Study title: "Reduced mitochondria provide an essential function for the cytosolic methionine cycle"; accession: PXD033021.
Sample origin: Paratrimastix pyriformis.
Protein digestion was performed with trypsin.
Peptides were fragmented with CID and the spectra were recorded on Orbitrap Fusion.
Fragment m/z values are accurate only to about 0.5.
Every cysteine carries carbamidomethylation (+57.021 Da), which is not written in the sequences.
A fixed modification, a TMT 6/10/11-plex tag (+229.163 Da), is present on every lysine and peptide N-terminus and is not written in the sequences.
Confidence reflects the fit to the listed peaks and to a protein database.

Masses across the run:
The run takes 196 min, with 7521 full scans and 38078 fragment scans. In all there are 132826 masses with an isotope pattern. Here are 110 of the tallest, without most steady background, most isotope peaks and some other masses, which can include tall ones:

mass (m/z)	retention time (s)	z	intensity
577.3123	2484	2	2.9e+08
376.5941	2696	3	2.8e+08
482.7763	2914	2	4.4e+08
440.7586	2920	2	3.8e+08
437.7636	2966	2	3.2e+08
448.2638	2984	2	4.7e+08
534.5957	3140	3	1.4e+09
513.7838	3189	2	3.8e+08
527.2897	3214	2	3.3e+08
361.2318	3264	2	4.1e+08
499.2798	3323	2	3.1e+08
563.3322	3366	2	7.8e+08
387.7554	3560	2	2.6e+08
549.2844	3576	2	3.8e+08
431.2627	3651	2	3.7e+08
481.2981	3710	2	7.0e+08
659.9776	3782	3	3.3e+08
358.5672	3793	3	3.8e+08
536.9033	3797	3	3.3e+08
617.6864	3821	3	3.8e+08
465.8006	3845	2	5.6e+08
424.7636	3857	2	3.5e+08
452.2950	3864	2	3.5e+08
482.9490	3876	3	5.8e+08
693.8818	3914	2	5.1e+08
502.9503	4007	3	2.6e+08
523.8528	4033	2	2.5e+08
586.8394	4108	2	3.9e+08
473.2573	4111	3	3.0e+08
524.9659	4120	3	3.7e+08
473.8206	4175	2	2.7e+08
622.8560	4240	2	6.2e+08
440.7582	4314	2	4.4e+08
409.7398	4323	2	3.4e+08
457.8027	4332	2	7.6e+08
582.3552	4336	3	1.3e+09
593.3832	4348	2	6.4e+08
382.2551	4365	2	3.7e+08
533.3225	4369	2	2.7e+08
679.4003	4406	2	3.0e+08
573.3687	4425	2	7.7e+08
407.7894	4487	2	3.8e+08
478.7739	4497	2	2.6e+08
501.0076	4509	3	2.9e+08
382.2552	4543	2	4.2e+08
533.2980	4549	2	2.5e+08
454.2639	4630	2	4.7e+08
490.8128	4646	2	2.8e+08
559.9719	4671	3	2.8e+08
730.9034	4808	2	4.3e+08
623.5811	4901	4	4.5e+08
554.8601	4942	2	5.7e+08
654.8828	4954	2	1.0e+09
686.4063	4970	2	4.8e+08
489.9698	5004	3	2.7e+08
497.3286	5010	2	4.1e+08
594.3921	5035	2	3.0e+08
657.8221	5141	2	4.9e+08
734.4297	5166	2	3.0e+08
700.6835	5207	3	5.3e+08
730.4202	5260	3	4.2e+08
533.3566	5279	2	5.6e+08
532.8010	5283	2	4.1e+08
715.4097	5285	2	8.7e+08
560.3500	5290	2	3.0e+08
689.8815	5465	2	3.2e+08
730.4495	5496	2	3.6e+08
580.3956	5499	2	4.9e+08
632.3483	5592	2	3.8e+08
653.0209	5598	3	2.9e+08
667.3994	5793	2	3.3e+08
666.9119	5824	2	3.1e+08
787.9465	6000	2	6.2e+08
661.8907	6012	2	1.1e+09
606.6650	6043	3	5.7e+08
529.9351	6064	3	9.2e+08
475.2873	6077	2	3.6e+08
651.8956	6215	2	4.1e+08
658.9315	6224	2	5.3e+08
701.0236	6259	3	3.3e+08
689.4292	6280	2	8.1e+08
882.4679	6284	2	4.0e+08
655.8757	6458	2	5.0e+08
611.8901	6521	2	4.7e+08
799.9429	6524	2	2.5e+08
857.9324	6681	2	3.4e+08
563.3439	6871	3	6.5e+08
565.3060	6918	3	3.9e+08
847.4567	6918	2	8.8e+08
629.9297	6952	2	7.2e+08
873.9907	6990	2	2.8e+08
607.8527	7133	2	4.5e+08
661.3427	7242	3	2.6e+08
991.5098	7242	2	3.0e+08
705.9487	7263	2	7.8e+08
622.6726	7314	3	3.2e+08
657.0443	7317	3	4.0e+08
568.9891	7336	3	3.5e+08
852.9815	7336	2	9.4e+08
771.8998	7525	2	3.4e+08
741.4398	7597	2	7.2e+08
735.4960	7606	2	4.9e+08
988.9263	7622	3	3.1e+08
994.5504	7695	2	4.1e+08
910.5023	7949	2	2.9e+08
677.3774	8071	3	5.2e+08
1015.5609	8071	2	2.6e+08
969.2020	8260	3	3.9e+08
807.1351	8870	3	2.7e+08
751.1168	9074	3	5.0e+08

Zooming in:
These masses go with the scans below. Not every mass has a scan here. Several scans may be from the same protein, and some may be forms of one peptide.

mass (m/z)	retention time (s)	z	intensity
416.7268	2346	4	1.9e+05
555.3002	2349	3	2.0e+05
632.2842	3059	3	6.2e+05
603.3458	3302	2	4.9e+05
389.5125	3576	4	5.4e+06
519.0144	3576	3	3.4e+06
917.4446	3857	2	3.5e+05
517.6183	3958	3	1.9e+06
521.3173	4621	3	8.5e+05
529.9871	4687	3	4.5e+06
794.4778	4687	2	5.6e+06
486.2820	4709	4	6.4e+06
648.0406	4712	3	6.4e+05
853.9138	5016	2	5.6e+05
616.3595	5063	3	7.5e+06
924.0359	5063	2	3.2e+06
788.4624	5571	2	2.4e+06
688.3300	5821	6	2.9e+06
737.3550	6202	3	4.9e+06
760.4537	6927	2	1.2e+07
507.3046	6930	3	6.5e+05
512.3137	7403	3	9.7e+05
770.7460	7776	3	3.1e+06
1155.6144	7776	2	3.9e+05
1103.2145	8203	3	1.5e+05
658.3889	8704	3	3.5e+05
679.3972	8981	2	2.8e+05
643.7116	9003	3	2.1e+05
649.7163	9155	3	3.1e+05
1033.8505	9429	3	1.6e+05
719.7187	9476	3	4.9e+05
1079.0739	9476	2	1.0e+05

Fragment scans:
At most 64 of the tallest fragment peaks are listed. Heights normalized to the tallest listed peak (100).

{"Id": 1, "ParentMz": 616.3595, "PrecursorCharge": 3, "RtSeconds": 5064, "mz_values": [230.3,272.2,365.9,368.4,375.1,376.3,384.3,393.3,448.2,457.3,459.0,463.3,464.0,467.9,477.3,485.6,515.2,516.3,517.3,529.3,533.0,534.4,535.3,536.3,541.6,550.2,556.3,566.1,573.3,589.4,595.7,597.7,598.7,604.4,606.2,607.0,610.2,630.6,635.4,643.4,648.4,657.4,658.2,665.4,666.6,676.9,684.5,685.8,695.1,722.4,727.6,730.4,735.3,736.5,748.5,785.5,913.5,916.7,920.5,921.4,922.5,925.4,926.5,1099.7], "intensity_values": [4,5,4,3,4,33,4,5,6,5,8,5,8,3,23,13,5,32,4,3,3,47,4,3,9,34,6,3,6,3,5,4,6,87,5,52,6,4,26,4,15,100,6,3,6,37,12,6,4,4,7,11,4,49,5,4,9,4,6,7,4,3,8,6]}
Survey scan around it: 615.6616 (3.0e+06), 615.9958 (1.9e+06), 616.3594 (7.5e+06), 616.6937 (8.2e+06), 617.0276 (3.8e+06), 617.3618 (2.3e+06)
Call: AALAQTQGELTGTK [0.99]
Fragment matches:
657.4 b11++
607.0 b10++
736.5 b13++
534.4 y3
676.9 b12-H2O++
550.2 b9++
376.3 y1
516.3 y3-H2O
635.4 y4
477.3 y2
648.4 b11-H2O++
485.6 b8++
684.5 b5
730.4 y5-H2O
913.5 b7
541.6 b9-H2O++
459.0 y7-H2O++
1099.7 b9
748.5 y5
785.5 b6
535.3 y3 iso1
467.9 y7++

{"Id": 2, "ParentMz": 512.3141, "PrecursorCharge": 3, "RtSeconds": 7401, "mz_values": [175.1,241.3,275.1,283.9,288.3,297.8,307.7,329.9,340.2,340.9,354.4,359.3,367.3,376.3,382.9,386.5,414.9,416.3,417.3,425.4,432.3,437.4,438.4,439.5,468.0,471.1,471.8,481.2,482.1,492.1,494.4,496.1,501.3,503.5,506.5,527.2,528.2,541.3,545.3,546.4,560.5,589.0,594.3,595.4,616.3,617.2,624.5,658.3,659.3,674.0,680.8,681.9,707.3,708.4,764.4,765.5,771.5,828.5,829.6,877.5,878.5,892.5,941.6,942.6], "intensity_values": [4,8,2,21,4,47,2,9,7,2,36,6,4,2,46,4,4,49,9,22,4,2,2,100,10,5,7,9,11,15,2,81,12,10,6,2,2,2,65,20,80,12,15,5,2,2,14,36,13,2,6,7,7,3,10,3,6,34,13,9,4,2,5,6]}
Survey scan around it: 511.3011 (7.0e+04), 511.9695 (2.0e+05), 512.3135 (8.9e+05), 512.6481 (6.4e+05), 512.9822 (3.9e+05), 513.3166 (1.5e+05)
Call: HNLLGLLEGAIR [0.99]
Fragment matches:
439.5 b6++
496.1 b7++
560.5 b8++
545.3 y5
416.3 y4
297.8 b3++
382.9 b5++
354.4 b4++
658.3 y6
828.5 y8
546.4 y5 iso1
594.3 b3
624.5 b10++
659.3 y6 iso1
829.6 y8 iso1
589.0 b9++
764.4 b5
329.9 y6++
877.5 b6
417.3 y4 iso1
481.2 b2
241.3 b2++
707.3 b4
771.5 y7
680.8 b11++
359.3 y3
595.4 b3 iso1
941.6 y9
414.9 y8++
288.3 y2
386.5 y7++
367.3 b1
878.5 b6 iso1
175.1 y1
765.5 b5 iso1
708.4 b4 iso1

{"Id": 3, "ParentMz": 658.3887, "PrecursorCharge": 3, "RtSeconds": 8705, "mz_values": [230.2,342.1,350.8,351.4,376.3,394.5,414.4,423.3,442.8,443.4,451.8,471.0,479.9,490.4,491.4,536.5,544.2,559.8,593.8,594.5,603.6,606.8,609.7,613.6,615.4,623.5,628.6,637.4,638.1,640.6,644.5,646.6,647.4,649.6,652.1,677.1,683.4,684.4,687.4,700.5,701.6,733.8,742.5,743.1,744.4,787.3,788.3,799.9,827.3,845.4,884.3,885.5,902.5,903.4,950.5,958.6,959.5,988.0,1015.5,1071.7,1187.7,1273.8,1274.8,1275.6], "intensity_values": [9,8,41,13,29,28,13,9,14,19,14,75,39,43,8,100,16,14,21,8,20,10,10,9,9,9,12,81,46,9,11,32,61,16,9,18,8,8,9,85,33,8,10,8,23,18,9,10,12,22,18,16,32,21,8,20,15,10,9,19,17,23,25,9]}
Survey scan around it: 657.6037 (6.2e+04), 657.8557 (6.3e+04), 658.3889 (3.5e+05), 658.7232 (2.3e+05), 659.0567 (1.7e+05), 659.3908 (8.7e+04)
Call: QCLLTLLDSPLNK [0.99]
Fragment matches:
536.5 b7++
700.5 y4
637.4 b9++
471.0 b6-H2O++
490.4 y2
350.8 y4++
479.9 b6++
701.6 y4 iso1
902.5 y6
376.3 y1
394.5 y5++
1273.8 b9
744.4 b4
845.4 b5
593.8 b8++
903.4 y6 iso1
603.6 y3
958.6 b6
1071.7 b7
677.1 b10-H2O++
959.5 b6 iso1
451.8 y6++
628.6 b9-H2O++
742.5 b11++
1015.5 y7
615.4 y9++
683.4 y4-NH3
491.4 y2 iso1

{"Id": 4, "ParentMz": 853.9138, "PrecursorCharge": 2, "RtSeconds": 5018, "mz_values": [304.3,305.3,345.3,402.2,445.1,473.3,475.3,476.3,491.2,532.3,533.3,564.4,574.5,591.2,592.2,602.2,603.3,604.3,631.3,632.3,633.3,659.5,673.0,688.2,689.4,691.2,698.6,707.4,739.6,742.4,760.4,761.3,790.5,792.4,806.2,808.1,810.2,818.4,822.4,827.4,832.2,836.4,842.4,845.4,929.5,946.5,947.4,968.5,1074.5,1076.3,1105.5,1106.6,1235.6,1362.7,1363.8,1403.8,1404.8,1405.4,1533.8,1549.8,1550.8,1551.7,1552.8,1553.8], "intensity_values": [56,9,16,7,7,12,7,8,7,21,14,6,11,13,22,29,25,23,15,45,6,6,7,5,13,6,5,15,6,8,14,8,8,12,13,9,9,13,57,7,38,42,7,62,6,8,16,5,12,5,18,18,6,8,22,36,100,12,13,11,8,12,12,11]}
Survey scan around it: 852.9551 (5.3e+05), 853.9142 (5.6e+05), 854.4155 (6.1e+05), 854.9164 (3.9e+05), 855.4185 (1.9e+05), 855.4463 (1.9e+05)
Call: DGAEGTWQTLDER [0.99]
Fragment matches:
304.3 y2
1403.8 b11
602.2 b4
532.3 y4
1105.5 y9
947.4 y7
345.3 b1
631.3 a5
760.4 b6
1074.5 b8
473.3 b3
574.5 a4
1362.7 y12
742.4 b6-H2O
946.5 b7
673.0 y12-H2O++
659.5 b5

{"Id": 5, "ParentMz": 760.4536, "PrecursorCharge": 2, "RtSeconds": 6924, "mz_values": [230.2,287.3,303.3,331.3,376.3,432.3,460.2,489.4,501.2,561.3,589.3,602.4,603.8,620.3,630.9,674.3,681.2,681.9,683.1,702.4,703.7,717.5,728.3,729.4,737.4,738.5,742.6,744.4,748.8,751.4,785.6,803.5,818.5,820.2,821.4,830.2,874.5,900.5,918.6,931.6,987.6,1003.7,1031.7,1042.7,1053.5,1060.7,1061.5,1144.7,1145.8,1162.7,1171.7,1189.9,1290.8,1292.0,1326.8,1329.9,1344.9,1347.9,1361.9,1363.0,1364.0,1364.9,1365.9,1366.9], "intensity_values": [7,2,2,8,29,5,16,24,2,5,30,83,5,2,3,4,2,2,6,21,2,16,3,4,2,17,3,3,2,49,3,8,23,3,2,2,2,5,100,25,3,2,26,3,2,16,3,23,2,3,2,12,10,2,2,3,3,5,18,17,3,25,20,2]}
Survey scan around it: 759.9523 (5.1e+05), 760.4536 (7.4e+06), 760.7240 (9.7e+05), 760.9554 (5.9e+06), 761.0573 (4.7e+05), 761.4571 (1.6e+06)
Call: TEELTDILK [0.99]
Fragment matches:
918.6 b6
602.4 y3
751.4 p-H2O++
589.3 b3
376.3 y1
1031.7 b7
931.6 y6
489.4 y2
1144.7 b8
818.5 y5
702.4 b4
717.5 y4
1060.7 y7
460.2 b2
1189.9 y8
331.3 b1
803.5 b5
561.3 a3
432.3 a2
900.5 b6-H2O
1042.7 y7-H2O
785.6 b5-H2O
303.3 a1
1171.7 y8-H2O
1145.8 b8 iso1

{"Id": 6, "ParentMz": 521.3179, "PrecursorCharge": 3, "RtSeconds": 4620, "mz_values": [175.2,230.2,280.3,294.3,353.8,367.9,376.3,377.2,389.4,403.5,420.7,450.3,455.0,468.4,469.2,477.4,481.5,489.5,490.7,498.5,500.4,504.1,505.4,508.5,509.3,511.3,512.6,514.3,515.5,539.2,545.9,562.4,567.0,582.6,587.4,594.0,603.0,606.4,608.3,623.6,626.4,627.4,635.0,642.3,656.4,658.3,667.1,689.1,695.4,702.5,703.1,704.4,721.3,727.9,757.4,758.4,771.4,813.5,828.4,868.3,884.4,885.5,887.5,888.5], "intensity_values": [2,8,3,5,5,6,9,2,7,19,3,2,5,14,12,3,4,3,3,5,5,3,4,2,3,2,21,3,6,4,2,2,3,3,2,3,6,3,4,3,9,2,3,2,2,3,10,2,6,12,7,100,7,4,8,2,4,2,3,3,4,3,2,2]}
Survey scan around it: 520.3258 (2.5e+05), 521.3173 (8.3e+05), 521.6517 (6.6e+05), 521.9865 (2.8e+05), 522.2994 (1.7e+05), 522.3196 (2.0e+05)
Call: KFAMSYK [0.99]
Fragment matches:
512.6 b5++
403.5 b3++
626.4 y3
376.3 y1
757.4 y4
539.2 y2
608.3 y3-H2O
828.4 y5
377.2 y1 iso1
627.4 y3 iso1
758.4 y4 iso1
587.4 b1

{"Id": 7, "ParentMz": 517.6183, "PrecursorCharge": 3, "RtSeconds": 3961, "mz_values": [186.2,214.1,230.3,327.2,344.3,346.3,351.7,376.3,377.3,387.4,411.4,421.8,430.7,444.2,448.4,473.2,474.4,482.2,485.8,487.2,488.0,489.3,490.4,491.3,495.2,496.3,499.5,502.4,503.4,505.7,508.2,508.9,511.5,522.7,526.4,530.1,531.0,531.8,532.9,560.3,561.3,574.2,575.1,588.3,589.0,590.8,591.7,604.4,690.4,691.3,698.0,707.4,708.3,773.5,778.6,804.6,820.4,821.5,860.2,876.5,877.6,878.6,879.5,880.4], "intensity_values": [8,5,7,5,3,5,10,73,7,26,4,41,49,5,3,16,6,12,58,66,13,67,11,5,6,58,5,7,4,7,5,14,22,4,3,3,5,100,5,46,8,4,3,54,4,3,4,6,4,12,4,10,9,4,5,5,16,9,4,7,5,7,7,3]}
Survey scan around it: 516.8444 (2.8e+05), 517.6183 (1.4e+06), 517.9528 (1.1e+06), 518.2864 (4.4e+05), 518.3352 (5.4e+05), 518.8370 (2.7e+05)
Call: YHGDASMALK [0.99]
Fragment matches:
531.8 b8++
376.3 y1
489.3 y2
487.2 b7-H2O++
496.3 b7++
588.3 b9++
430.7 b6++
560.3 y3
421.8 b6-H2O++
387.4 b5++
511.5 y8++
691.3 y4
490.4 y2 iso1
351.7 b4++
561.3 y3 iso1
377.3 y1 iso1
530.1 b2

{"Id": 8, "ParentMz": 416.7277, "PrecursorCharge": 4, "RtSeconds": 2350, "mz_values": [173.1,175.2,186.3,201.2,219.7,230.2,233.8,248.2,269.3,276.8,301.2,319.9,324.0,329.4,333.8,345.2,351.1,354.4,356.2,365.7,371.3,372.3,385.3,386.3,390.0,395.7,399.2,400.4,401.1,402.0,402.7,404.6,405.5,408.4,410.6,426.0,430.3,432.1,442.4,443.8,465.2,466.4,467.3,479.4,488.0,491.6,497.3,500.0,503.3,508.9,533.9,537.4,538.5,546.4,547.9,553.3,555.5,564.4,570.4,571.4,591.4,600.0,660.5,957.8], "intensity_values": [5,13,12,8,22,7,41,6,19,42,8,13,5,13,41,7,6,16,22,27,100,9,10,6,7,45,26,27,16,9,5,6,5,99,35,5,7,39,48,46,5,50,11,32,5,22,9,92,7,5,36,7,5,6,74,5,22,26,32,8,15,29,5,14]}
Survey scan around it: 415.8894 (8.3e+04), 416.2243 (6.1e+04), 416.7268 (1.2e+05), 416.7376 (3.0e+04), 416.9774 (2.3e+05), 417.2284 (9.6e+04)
Call: VHAEYGAHQAPVR [0.99]
Fragment matches:
371.3 y3
408.4 b9+++
500.0 y9++
547.9 b8++
466.4 b2
442.4 y4
443.8 b6++
333.8 b4++ or y9+++
233.8 b2++
432.1 b10+++
570.4 y5
479.4 b7++
600.0 y11++
400.4 y11+++
365.7 b8+++
564.4 y10++
555.5 y10-H2O++
269.3 b3++
354.4 y6++ or y3-NH3
329.4 b1
175.2 y1
186.3 y3++
467.3 b2 iso1
372.3 y3 iso1
301.2 a1
571.4 y5 iso1
390.0 y7++
537.4 b3
553.3 y5-NH3

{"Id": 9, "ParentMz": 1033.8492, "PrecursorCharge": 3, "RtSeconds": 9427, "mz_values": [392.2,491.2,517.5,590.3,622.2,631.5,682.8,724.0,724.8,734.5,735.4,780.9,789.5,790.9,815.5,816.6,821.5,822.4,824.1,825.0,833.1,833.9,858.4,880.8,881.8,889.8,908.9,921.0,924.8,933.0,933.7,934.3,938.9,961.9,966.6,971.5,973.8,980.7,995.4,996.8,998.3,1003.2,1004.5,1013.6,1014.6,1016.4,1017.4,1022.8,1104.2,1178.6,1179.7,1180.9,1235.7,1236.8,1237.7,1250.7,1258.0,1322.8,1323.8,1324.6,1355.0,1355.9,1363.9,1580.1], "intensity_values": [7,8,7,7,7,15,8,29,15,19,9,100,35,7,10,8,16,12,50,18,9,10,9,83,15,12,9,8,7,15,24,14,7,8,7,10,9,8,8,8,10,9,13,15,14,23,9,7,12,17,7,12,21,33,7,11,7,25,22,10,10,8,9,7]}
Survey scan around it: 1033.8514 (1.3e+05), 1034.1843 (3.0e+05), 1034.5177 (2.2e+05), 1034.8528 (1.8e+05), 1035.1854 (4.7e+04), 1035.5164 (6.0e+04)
Call: GMVNPEFTEETLSISGFPLSGSVVCGR [0.99]
Fragment matches:
880.8 b14-H2O++
824.1 b13-H2O++
789.5 b12++
1322.8 y13
933.7 y18++
1323.8 y13 iso1
1235.7 y12
734.5 y7
1178.6 y11
821.5 y8
1013.6 y10-H2O
933.0 b15++
631.5 b4
1004.5 b7
889.8 b14++
1355.0 b24++
998.3 y19++
833.1 b13++
735.4 y7 iso1
491.2 y4
517.5 b3
392.2 y3
1179.7 y11 iso1
590.3 y5

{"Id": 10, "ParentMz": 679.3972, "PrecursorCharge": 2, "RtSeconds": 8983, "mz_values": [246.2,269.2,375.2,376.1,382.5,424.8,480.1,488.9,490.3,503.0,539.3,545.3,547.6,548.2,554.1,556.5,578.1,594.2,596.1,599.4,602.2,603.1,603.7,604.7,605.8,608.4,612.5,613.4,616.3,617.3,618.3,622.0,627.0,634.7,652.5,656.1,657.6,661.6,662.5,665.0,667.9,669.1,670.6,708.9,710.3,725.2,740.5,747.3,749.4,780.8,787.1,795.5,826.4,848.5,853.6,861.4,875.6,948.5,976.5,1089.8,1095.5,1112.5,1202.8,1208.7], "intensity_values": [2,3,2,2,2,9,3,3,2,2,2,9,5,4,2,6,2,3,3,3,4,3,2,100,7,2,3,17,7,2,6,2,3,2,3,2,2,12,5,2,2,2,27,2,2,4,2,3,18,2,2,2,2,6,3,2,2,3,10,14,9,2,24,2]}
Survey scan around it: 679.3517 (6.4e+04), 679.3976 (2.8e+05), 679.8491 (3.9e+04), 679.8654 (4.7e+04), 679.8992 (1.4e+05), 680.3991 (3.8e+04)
Call: FAGLMVQLLH [0.99]
Fragment matches:
670.6 p-H2O++
1202.8 b9
749.4 b5
1089.8 b8
976.5 b7
618.3 b4
848.5 b6
269.2 y2
853.6 y7

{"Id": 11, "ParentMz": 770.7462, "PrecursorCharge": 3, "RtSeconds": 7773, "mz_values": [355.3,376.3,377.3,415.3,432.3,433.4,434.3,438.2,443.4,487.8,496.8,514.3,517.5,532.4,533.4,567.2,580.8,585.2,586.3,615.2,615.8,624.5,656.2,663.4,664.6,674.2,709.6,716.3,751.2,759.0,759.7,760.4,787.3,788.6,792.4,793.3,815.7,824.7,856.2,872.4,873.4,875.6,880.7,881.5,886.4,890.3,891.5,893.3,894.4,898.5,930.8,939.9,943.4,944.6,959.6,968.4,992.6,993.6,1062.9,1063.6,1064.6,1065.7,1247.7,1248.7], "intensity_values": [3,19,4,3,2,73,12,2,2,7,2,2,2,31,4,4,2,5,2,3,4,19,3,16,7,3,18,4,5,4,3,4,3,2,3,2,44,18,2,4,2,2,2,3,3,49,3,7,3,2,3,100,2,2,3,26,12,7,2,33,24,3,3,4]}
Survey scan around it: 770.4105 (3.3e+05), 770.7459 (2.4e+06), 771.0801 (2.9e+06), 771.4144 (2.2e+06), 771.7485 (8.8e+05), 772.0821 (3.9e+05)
Call: TWTTTTAAPWATEMVGK [0.99]
Fragment matches:
939.9 b15++
433.4 y2
890.3 b14++
815.7 b13-H2O++
1063.6 b8
532.4 y3
968.4 b16++
1064.6 b8 iso1
624.5 y9++
376.3 y1
709.6 b11++
824.7 b13++
663.4 y4
992.6 b7
434.3 y2 iso1
664.6 y4 iso1
993.6 b7 iso1
533.4 y3 iso1
377.3 y1 iso1
415.3 y2-H2O
1247.7 y9

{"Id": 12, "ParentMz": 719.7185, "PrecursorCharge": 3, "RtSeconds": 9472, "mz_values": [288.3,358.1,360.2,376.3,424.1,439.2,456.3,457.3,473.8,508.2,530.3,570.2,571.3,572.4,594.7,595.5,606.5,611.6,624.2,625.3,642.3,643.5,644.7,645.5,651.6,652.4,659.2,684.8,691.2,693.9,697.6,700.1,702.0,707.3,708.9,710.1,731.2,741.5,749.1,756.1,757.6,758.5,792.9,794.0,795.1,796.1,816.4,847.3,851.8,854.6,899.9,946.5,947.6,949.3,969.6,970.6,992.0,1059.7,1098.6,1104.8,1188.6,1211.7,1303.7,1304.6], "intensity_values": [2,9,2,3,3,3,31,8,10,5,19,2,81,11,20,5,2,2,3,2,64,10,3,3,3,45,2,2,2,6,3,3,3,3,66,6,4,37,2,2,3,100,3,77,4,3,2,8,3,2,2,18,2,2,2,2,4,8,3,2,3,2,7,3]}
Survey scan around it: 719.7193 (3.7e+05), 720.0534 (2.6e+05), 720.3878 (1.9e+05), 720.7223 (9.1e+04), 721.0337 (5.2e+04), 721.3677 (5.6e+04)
Call: YDPNQVLEDLVADPALR [0.99]
Fragment matches:
758.5 b11++
571.3 y5
794.0 b12++
708.9 b10++
642.3 y6
652.4 b9++
741.5 y7
456.3 y4
594.7 b8++
530.3 b7++
946.5 b6
572.4 y5 iso1
473.8 b6++
457.3 y4 iso1
1059.7 b7
847.3 b5
1303.7 b9
508.2 b2
992.0 b16++
1098.6 y10
1188.6 b8
1304.6 b9 iso1
854.6 y8
969.6 y9
899.9 b14++
288.3 y2
947.6 b6 iso1
606.5 y11++
970.6 y9 iso1
1211.7 y11

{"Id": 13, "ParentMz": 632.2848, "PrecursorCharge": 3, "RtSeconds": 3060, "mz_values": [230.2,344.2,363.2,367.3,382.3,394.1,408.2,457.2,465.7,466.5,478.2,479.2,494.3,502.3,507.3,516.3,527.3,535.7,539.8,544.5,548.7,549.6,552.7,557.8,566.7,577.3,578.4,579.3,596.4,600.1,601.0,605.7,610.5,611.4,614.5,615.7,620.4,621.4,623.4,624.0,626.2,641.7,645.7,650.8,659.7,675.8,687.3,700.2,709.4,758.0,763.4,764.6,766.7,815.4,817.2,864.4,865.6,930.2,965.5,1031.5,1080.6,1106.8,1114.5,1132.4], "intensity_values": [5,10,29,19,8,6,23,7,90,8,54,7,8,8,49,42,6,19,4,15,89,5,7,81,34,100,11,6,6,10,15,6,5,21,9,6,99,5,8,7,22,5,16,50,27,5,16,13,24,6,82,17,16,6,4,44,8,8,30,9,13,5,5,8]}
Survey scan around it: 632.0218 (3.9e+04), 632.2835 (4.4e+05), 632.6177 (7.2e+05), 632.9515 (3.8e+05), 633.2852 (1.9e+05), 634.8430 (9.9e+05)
Call: HCCQDTTWVDTSR [0.99]
Fragment matches:
577.3 y5
465.7 b5++
763.4 y6
557.8 b7-H2O++
478.2 y4
650.8 b8-H2O++
507.3 b6-H2O++
864.4 y7
516.3 b6++
566.7 b7++
965.5 y8
363.2 y3
659.7 b8++
709.4 b9++
408.2 b4++
367.3 b1
687.3 b3
766.7 b10++
700.2 b9-H2O++
1080.6 y9
578.4 y5 iso1
344.2 b3++
1031.5 b6
865.6 y7 iso1
1132.4 b7
930.2 b5
382.3 y6++
479.2 y4 iso1
527.3 b2
758.0 b10-H2O++
815.4 b4
675.8 y11-H2O++
1114.5 b7-H2O

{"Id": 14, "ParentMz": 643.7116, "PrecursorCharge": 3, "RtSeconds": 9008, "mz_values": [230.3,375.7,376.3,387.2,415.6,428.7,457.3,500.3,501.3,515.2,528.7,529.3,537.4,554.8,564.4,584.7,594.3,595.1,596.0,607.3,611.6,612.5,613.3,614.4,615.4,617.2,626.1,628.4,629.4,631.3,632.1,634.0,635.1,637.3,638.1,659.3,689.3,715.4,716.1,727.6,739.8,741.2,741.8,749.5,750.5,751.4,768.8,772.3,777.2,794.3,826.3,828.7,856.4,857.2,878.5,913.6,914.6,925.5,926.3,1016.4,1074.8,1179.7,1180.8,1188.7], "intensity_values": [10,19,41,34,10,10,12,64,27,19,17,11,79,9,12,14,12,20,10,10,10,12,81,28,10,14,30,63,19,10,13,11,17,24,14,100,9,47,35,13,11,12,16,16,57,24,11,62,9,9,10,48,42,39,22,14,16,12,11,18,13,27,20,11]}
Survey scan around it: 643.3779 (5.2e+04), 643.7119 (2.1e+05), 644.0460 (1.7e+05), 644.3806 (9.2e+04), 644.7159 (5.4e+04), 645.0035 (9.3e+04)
Call: LTALLDCYHLLLVR [0.99]
Fragment matches:
659.3 b9++
613.3 y5
537.4 y8++
500.3 y4
628.4 b4
772.3 b11++
750.5 y6
828.7 b12++
715.4 b10++
856.4 b6
387.2 y3
614.4 y5 iso1
1179.7 b8
501.3 y4 iso1
751.4 y6 iso1
878.5 b13++
1180.8 b8 iso1
595.1 y9++
375.7 y6++
629.4 b4 iso1
515.2 b3
1016.4 b7
913.6 y7
457.3 y7++
1188.7 y9

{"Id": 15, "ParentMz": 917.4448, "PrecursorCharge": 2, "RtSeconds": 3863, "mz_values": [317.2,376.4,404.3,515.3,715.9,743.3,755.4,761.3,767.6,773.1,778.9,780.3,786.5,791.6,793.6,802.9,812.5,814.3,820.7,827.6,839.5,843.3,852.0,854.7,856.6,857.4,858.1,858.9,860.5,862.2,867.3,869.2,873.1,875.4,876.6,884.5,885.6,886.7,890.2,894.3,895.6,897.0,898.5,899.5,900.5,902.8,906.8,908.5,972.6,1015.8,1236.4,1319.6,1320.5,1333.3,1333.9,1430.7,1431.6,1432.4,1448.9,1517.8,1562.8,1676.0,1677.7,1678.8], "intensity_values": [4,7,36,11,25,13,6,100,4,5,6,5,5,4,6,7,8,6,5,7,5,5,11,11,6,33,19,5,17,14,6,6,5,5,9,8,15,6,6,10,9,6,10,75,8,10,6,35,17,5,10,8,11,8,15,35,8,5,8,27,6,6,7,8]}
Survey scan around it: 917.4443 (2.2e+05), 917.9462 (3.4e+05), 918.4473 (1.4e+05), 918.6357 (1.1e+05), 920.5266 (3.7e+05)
Call: SSPPTSGEAFEENPR [0.99]
Fragment matches:
404.3 b2
908.5 p-H2O++
1430.7 y13
1517.8 y14
715.9 y13++
972.6 b8
515.3 y4
1236.4 y11
1448.9 b12
1431.6 y13 iso1
1319.6 b11
376.4 a2
1562.8 b13
786.5 b6
317.2 b1
791.6 y6

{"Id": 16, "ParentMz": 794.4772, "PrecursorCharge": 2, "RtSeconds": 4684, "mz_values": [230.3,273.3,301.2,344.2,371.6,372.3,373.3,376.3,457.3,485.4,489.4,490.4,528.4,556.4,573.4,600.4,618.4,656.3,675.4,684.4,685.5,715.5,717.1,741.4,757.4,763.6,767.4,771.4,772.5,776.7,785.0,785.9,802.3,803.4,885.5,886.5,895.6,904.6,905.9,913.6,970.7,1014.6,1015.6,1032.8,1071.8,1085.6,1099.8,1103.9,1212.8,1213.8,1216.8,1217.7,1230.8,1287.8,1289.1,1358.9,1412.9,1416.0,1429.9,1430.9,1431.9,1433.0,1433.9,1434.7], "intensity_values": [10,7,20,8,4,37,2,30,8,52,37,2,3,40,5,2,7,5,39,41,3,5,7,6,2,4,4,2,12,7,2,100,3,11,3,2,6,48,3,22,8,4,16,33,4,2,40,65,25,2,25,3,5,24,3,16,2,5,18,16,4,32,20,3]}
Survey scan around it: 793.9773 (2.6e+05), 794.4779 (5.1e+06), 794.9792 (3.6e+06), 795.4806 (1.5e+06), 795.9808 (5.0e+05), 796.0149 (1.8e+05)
Call: AALAQTQGELK [0.99]
Fragment matches:
785.9 p-H2O++
1103.9 y8
485.4 b3
904.6 y6
684.4 b5
1099.8 b9
556.4 b4
675.4 y4
372.3 b2
489.4 y2
1032.8 y7
376.3 y1
1212.8 b10
1216.8 y9
1287.8 y10
913.6 b7
301.2 b1
1015.6 y7-NH3
803.4 y5
457.3 a3
344.2 a2
970.7 b8
273.3 a1
618.4 y3
895.6 b7-H2O
1014.6 y7-H2O
767.4 b6-H2O
685.5 b5 iso1
528.4 a4
1217.7 y9 iso1
490.4 y2 iso1
373.3 b2 iso1
1085.6 y8-H2O
1213.8 b10 iso1

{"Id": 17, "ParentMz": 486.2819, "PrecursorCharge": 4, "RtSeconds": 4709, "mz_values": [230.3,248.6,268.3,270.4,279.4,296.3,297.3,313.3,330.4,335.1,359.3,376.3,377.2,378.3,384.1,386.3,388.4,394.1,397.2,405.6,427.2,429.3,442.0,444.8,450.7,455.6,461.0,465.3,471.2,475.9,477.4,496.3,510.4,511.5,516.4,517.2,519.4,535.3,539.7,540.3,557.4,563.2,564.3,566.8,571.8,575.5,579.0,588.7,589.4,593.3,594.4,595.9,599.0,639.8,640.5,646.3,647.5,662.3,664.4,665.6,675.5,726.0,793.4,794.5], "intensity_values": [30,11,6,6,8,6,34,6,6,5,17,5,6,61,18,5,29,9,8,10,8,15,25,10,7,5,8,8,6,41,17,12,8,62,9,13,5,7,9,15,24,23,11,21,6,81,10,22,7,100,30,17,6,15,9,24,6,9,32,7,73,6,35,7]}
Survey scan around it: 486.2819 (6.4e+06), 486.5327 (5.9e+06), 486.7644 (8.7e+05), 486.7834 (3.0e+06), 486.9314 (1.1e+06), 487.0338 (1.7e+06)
Call: FWTEQAKPHLAR [0.99]
Fragment matches:
593.3 y5
575.5 y8++
675.5 b7++
511.5 y7++
475.9 y6++
793.4 b4
297.3 y5++
664.4 b3
594.4 y5 iso1
646.3 b3-H2O
563.2 b2
359.3 y3
639.8 y9++
496.3 y4
248.6 y4++
564.3 b2 iso1
794.5 b4 iso1
535.3 a2
647.5 b3-H2O iso1
377.2 b1

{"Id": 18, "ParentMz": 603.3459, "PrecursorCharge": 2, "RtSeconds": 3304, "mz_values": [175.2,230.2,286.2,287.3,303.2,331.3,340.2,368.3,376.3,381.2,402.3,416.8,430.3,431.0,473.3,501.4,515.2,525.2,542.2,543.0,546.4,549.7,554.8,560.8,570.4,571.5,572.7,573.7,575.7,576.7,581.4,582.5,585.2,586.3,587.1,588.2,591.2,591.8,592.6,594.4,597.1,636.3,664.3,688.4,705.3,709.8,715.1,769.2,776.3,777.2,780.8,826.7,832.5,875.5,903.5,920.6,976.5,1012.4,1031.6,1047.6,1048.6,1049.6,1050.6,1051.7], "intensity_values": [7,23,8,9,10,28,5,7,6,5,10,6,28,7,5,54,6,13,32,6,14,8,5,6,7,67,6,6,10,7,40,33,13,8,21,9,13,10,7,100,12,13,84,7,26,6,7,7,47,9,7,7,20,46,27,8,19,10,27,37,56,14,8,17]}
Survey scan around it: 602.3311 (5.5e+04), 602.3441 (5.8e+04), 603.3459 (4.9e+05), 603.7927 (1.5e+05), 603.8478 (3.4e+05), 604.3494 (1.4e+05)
Call: TVAYPAAQR [0.99]
Fragment matches:
594.4 p-H2O++
664.3 b4
501.4 b3
776.3 y7
875.5 y8
542.2 y5
430.3 b2
331.3 b1
1031.6 b8
903.5 b7
705.3 y6
832.5 b6
525.2 y5-NH3
402.3 a2
303.2 a1 or y2
777.2 y7 iso1
286.2 y2-NH3
175.2 y1
543.0 y5 iso1
473.3 a3

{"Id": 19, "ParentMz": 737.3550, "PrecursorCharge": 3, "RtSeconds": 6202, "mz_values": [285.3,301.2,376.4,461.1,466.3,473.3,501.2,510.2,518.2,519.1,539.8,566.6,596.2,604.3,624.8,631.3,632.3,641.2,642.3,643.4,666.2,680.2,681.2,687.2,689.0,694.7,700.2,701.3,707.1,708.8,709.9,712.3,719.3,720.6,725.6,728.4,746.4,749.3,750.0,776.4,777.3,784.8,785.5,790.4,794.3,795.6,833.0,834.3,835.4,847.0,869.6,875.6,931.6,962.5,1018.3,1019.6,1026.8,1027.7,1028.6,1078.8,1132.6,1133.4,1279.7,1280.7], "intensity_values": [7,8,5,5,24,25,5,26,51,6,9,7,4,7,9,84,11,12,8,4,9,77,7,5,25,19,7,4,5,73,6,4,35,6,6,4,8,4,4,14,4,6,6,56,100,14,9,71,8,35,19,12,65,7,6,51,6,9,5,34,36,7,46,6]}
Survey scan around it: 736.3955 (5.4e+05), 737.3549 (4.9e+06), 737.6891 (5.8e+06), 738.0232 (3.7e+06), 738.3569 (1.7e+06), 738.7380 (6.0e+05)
Call: QDMDDQGLFHYIGTQGR [0.99]
Fragment matches:
794.3 y7
631.3 y6
708.8 b10++
834.3 b5
931.6 y8
790.4 b11++
1019.6 b7
518.2 y5
1279.7 b9
1132.6 b8
847.0 b12++
719.3 b4
510.2 b7++
473.3 b2
689.0 y12++
466.3 y8++
869.6 y15++
776.4 y7-H2O
875.6 b13++
632.3 y6 iso1
539.8 y9++
624.8 y11++
835.4 b5 iso1
746.4 y13++
604.3 b3
1133.4 b8 iso1
962.5 b6
519.1 y5 iso1
1280.7 b9 iso1
461.1 y4
501.2 y5-NH3
596.2 y10++

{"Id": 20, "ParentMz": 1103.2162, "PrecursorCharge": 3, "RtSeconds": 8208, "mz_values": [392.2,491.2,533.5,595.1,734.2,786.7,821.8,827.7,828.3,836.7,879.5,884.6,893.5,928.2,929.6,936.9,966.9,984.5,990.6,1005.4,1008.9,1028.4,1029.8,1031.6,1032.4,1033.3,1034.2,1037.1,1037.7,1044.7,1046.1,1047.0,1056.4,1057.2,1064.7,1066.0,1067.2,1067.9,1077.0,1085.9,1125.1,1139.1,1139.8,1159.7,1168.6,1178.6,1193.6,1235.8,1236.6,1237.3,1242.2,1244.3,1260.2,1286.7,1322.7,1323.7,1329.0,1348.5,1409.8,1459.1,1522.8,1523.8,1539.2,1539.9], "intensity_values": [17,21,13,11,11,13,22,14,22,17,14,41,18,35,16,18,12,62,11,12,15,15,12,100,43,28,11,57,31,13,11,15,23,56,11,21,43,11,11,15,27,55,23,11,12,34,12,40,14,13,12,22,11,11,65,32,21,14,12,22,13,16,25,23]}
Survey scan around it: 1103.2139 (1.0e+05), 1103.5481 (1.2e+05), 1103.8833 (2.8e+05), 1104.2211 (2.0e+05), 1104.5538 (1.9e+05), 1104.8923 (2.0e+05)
Compared with scan 9, the neutral mass is about 208.10 Da heavier. The peaks in common include scan 9's y3, y4, y7, y11, y12 and y13. Moved by the same mass, divided by the ion's charge: scan 9's b12++ to 893.5 (b14++ here), b15++ to 1037.1 (b17++ here), b24++ to 1459.1 (b26++ here).
Call: AHGMVNPEFTEETLSISGFPLSGSVVCGR [0.99]
Fragment matches:
1031.6 y10
1322.7 y13
984.5 b16-H2O++
1037.1 b17++
1139.1 b19++
1032.4 y10 iso1
884.6 b14-H2O++
1235.8 y12
928.2 b15-H2O++
1178.6 y11
1323.7 y13 iso1
1539.2 b27++
1244.3 b21++
1459.1 b26++
491.2 y4
893.5 b14++
392.2 y3
1523.8 y15 iso1
1236.6 y12 iso1
533.5 b8++
1522.8 y15
786.7 b12++
734.2 y7

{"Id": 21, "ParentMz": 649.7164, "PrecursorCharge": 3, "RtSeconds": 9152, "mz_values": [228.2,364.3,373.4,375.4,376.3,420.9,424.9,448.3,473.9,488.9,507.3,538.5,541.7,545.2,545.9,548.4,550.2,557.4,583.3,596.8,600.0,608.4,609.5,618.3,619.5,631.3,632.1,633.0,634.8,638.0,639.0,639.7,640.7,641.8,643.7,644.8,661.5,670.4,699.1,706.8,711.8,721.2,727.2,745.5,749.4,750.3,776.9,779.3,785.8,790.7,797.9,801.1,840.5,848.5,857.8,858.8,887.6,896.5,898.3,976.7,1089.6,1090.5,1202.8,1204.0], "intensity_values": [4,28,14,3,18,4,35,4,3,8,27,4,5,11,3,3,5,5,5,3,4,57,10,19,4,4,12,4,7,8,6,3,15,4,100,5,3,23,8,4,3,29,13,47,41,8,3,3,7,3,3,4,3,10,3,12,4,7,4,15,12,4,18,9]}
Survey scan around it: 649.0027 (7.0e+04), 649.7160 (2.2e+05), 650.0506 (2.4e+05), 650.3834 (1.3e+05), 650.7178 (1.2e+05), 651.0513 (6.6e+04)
Compared with scan 10, the neutral mass is about 589.35 Da heavier. Recurring here: scan 10's b4, b5, b6, b7, b8 and b9. Moved by the same mass: scan 10's y2 to 858.8 (y5 here).
Call: FAGLMVQLLHTMK [0.99]
Fragment matches:
643.7 p-H2O+++
608.4 y3
745.5 y4
749.4 b5
424.9 b6++
721.2 b11++
507.3 y2
670.4 b10++
618.3 b4
1202.8 b9
376.3 y1
976.7 b7
373.4 y4++
1089.6 b8
858.8 y5
545.2 b8++
609.5 y3 iso1
848.5 b6
1204.0 b9 iso1
488.9 b7++
750.3 b5 iso1
1090.5 b8 iso1
600.0 y8++
448.3 b2
840.5 y5-H2O

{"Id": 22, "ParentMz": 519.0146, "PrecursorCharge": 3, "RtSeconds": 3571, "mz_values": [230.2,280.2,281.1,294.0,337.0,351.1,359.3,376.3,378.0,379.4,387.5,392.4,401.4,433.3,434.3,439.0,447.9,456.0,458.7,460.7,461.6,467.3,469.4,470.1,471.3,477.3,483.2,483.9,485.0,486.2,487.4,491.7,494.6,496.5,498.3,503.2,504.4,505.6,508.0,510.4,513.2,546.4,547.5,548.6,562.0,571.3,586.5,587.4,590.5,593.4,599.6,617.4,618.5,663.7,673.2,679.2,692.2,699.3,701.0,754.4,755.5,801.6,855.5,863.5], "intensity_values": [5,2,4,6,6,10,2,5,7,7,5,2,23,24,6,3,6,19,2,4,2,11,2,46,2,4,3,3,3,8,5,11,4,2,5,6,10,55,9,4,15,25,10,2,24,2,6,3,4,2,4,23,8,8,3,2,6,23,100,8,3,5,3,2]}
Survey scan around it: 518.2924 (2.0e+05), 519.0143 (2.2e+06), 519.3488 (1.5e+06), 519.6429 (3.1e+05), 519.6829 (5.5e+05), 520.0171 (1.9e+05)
Call: KITHLQK [0.99]
Fragment matches:
470.1 b4++
617.4 y3
401.4 b3++
513.2 p-H2O+++
504.4 y2
351.1 b2++
754.4 y4
618.5 y3 iso1
378.0 y4++
801.6 b3
376.3 y1
590.5 b6++
485.0 y6++
755.5 y4 iso1
855.5 y5

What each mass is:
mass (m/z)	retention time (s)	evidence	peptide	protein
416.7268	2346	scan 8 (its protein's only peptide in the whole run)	VHAEYGAHQAPVR	Uncharacterized protein (A0ABQ8UKH2) (rests on one peptide)
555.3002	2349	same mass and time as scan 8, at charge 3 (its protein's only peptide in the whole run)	VHAEYGAHQAPVR	Uncharacterized protein (A0ABQ8UKH2) (rests on one peptide)
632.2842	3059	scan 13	HCCQDTTWVDTSR	Gamma-tubulin complex component 3 (A0ABQ8U6Q9)
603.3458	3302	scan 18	TVAYPAAQR	Uncharacterized protein (A0ABQ8UVY1)
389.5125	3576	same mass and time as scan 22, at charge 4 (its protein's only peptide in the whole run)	KITHLQK	Uncharacterized protein (A0ABQ8U0V6) (rests on one peptide)
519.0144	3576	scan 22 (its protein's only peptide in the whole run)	KITHLQK	Uncharacterized protein (A0ABQ8U0V6) (rests on one peptide)
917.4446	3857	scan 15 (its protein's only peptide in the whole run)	SSPPTSGEAFEENPR	Uncharacterized protein (A0ABQ8UTE6) (rests on one peptide)
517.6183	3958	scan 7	YHGDASMALK	Uncharacterized protein (A0ABQ8UVY1)
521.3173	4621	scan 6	KFAMSYK	Ribosomal RNA small subunit methyltransferase NEP1 (A0ABQ8UUT8)
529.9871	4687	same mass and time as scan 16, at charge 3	AALAQTQGELK	E3 ubiquitin-protein ligase HECTD1 (A0ABQ8UEP8)
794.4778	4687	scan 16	AALAQTQGELK	E3 ubiquitin-protein ligase HECTD1 (A0ABQ8UEP8)
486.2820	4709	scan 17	FWTEQAKPHLAR	Uncharacterized protein (A0ABQ8UVY1)
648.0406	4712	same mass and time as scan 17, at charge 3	FWTEQAKPHLAR	Uncharacterized protein (A0ABQ8UVY1)
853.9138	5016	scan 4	DGAEGTWQTLDER	E3 ubiquitin-protein ligase HECTD1 (A0ABQ8UEP8)
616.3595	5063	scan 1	AALAQTQGELTGTK	E3 ubiquitin-protein ligase HECTD1 (A0ABQ8UEP8)
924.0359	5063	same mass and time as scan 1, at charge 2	AALAQTQGELTGTK	E3 ubiquitin-protein ligase HECTD1 (A0ABQ8UEP8)
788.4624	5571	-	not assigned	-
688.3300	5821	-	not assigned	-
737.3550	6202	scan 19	QDMDDQGLFHYIGTQGR	E3 ubiquitin-protein ligase HECTD1 (A0ABQ8UEP8)
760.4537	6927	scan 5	TEELTDILK	E3 ubiquitin-protein ligase HECTD1 (A0ABQ8UEP8)
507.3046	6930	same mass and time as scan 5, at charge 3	TEELTDILK	E3 ubiquitin-protein ligase HECTD1 (A0ABQ8UEP8)
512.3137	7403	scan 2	HNLLGLLEGAIR	Gamma-tubulin complex component 3 (A0ABQ8U6Q9)
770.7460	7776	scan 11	TWTTTTAAPWATEMVGK	Uncharacterized protein (A0ABQ8UVY1)
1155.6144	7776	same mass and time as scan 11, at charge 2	TWTTTTAAPWATEMVGK	Uncharacterized protein (A0ABQ8UVY1)
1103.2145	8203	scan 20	AHGMVNPEFTEETLSISGFPLSGSVVCGR	Ribosomal RNA small subunit methyltransferase NEP1 (A0ABQ8UUT8)
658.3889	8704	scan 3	QCLLTLLDSPLNK	Ribosomal RNA small subunit methyltransferase NEP1 (A0ABQ8UUT8)
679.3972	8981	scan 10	FAGLMVQLLH	Ribosomal RNA small subunit methyltransferase NEP1 (A0ABQ8UUT8)
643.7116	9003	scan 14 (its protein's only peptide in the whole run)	LTALLDCYHLLLVR	Ribosomal biogenesis protein LAS1L (A0ABQ8URH3) (rests on one peptide)
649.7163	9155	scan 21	FAGLMVQLLHTMK	Ribosomal RNA small subunit methyltransferase NEP1 (A0ABQ8UUT8)
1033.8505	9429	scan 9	GMVNPEFTEETLSISGFPLSGSVVCGR	Ribosomal RNA small subunit methyltransferase NEP1 (A0ABQ8UUT8)
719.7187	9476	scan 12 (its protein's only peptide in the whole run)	YDPNQVLEDLVADPALR	F-box domain-containing protein (A0ABQ8UP95) (rests on one peptide)
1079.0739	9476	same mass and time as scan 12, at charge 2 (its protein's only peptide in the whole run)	YDPNQVLEDLVADPALR	F-box domain-containing protein (A0ABQ8UP95) (rests on one peptide)

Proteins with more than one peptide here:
- Scans 1, 4, 5, 16 and 19: 5 peptides of E3 ubiquitin-protein ligase HECTD1 (PAPYR_9172, A0ABQ8UEP8). These scans cover residues 191-199, 384-394, 416-429, 590-606 and 699-711 of its 794 residues.
- Scans 2 and 13: 2 peptides of Gamma-tubulin complex component 3 (PAPYR_10137, A0ABQ8U6Q9). These scans cover residues 72-84 and 202-213 of its 633 residues.
- Scans 3, 6, 9, 10, 20 and 21: 6 peptides of Ribosomal RNA small subunit methyltransferase NEP1 (PAPYR_2364, A0ABQ8UUT8). These scans cover residues 72-84, 115-127, 154-160 and 188-216 of its 228 residues.
- Scans 7, 11, 17 and 18: 4 peptides of Uncharacterized protein (PAPYR_289, A0ABQ8UVY1). These scans cover residues 129-138, 708-716, 741-757 and 772-783 of its 796 residues.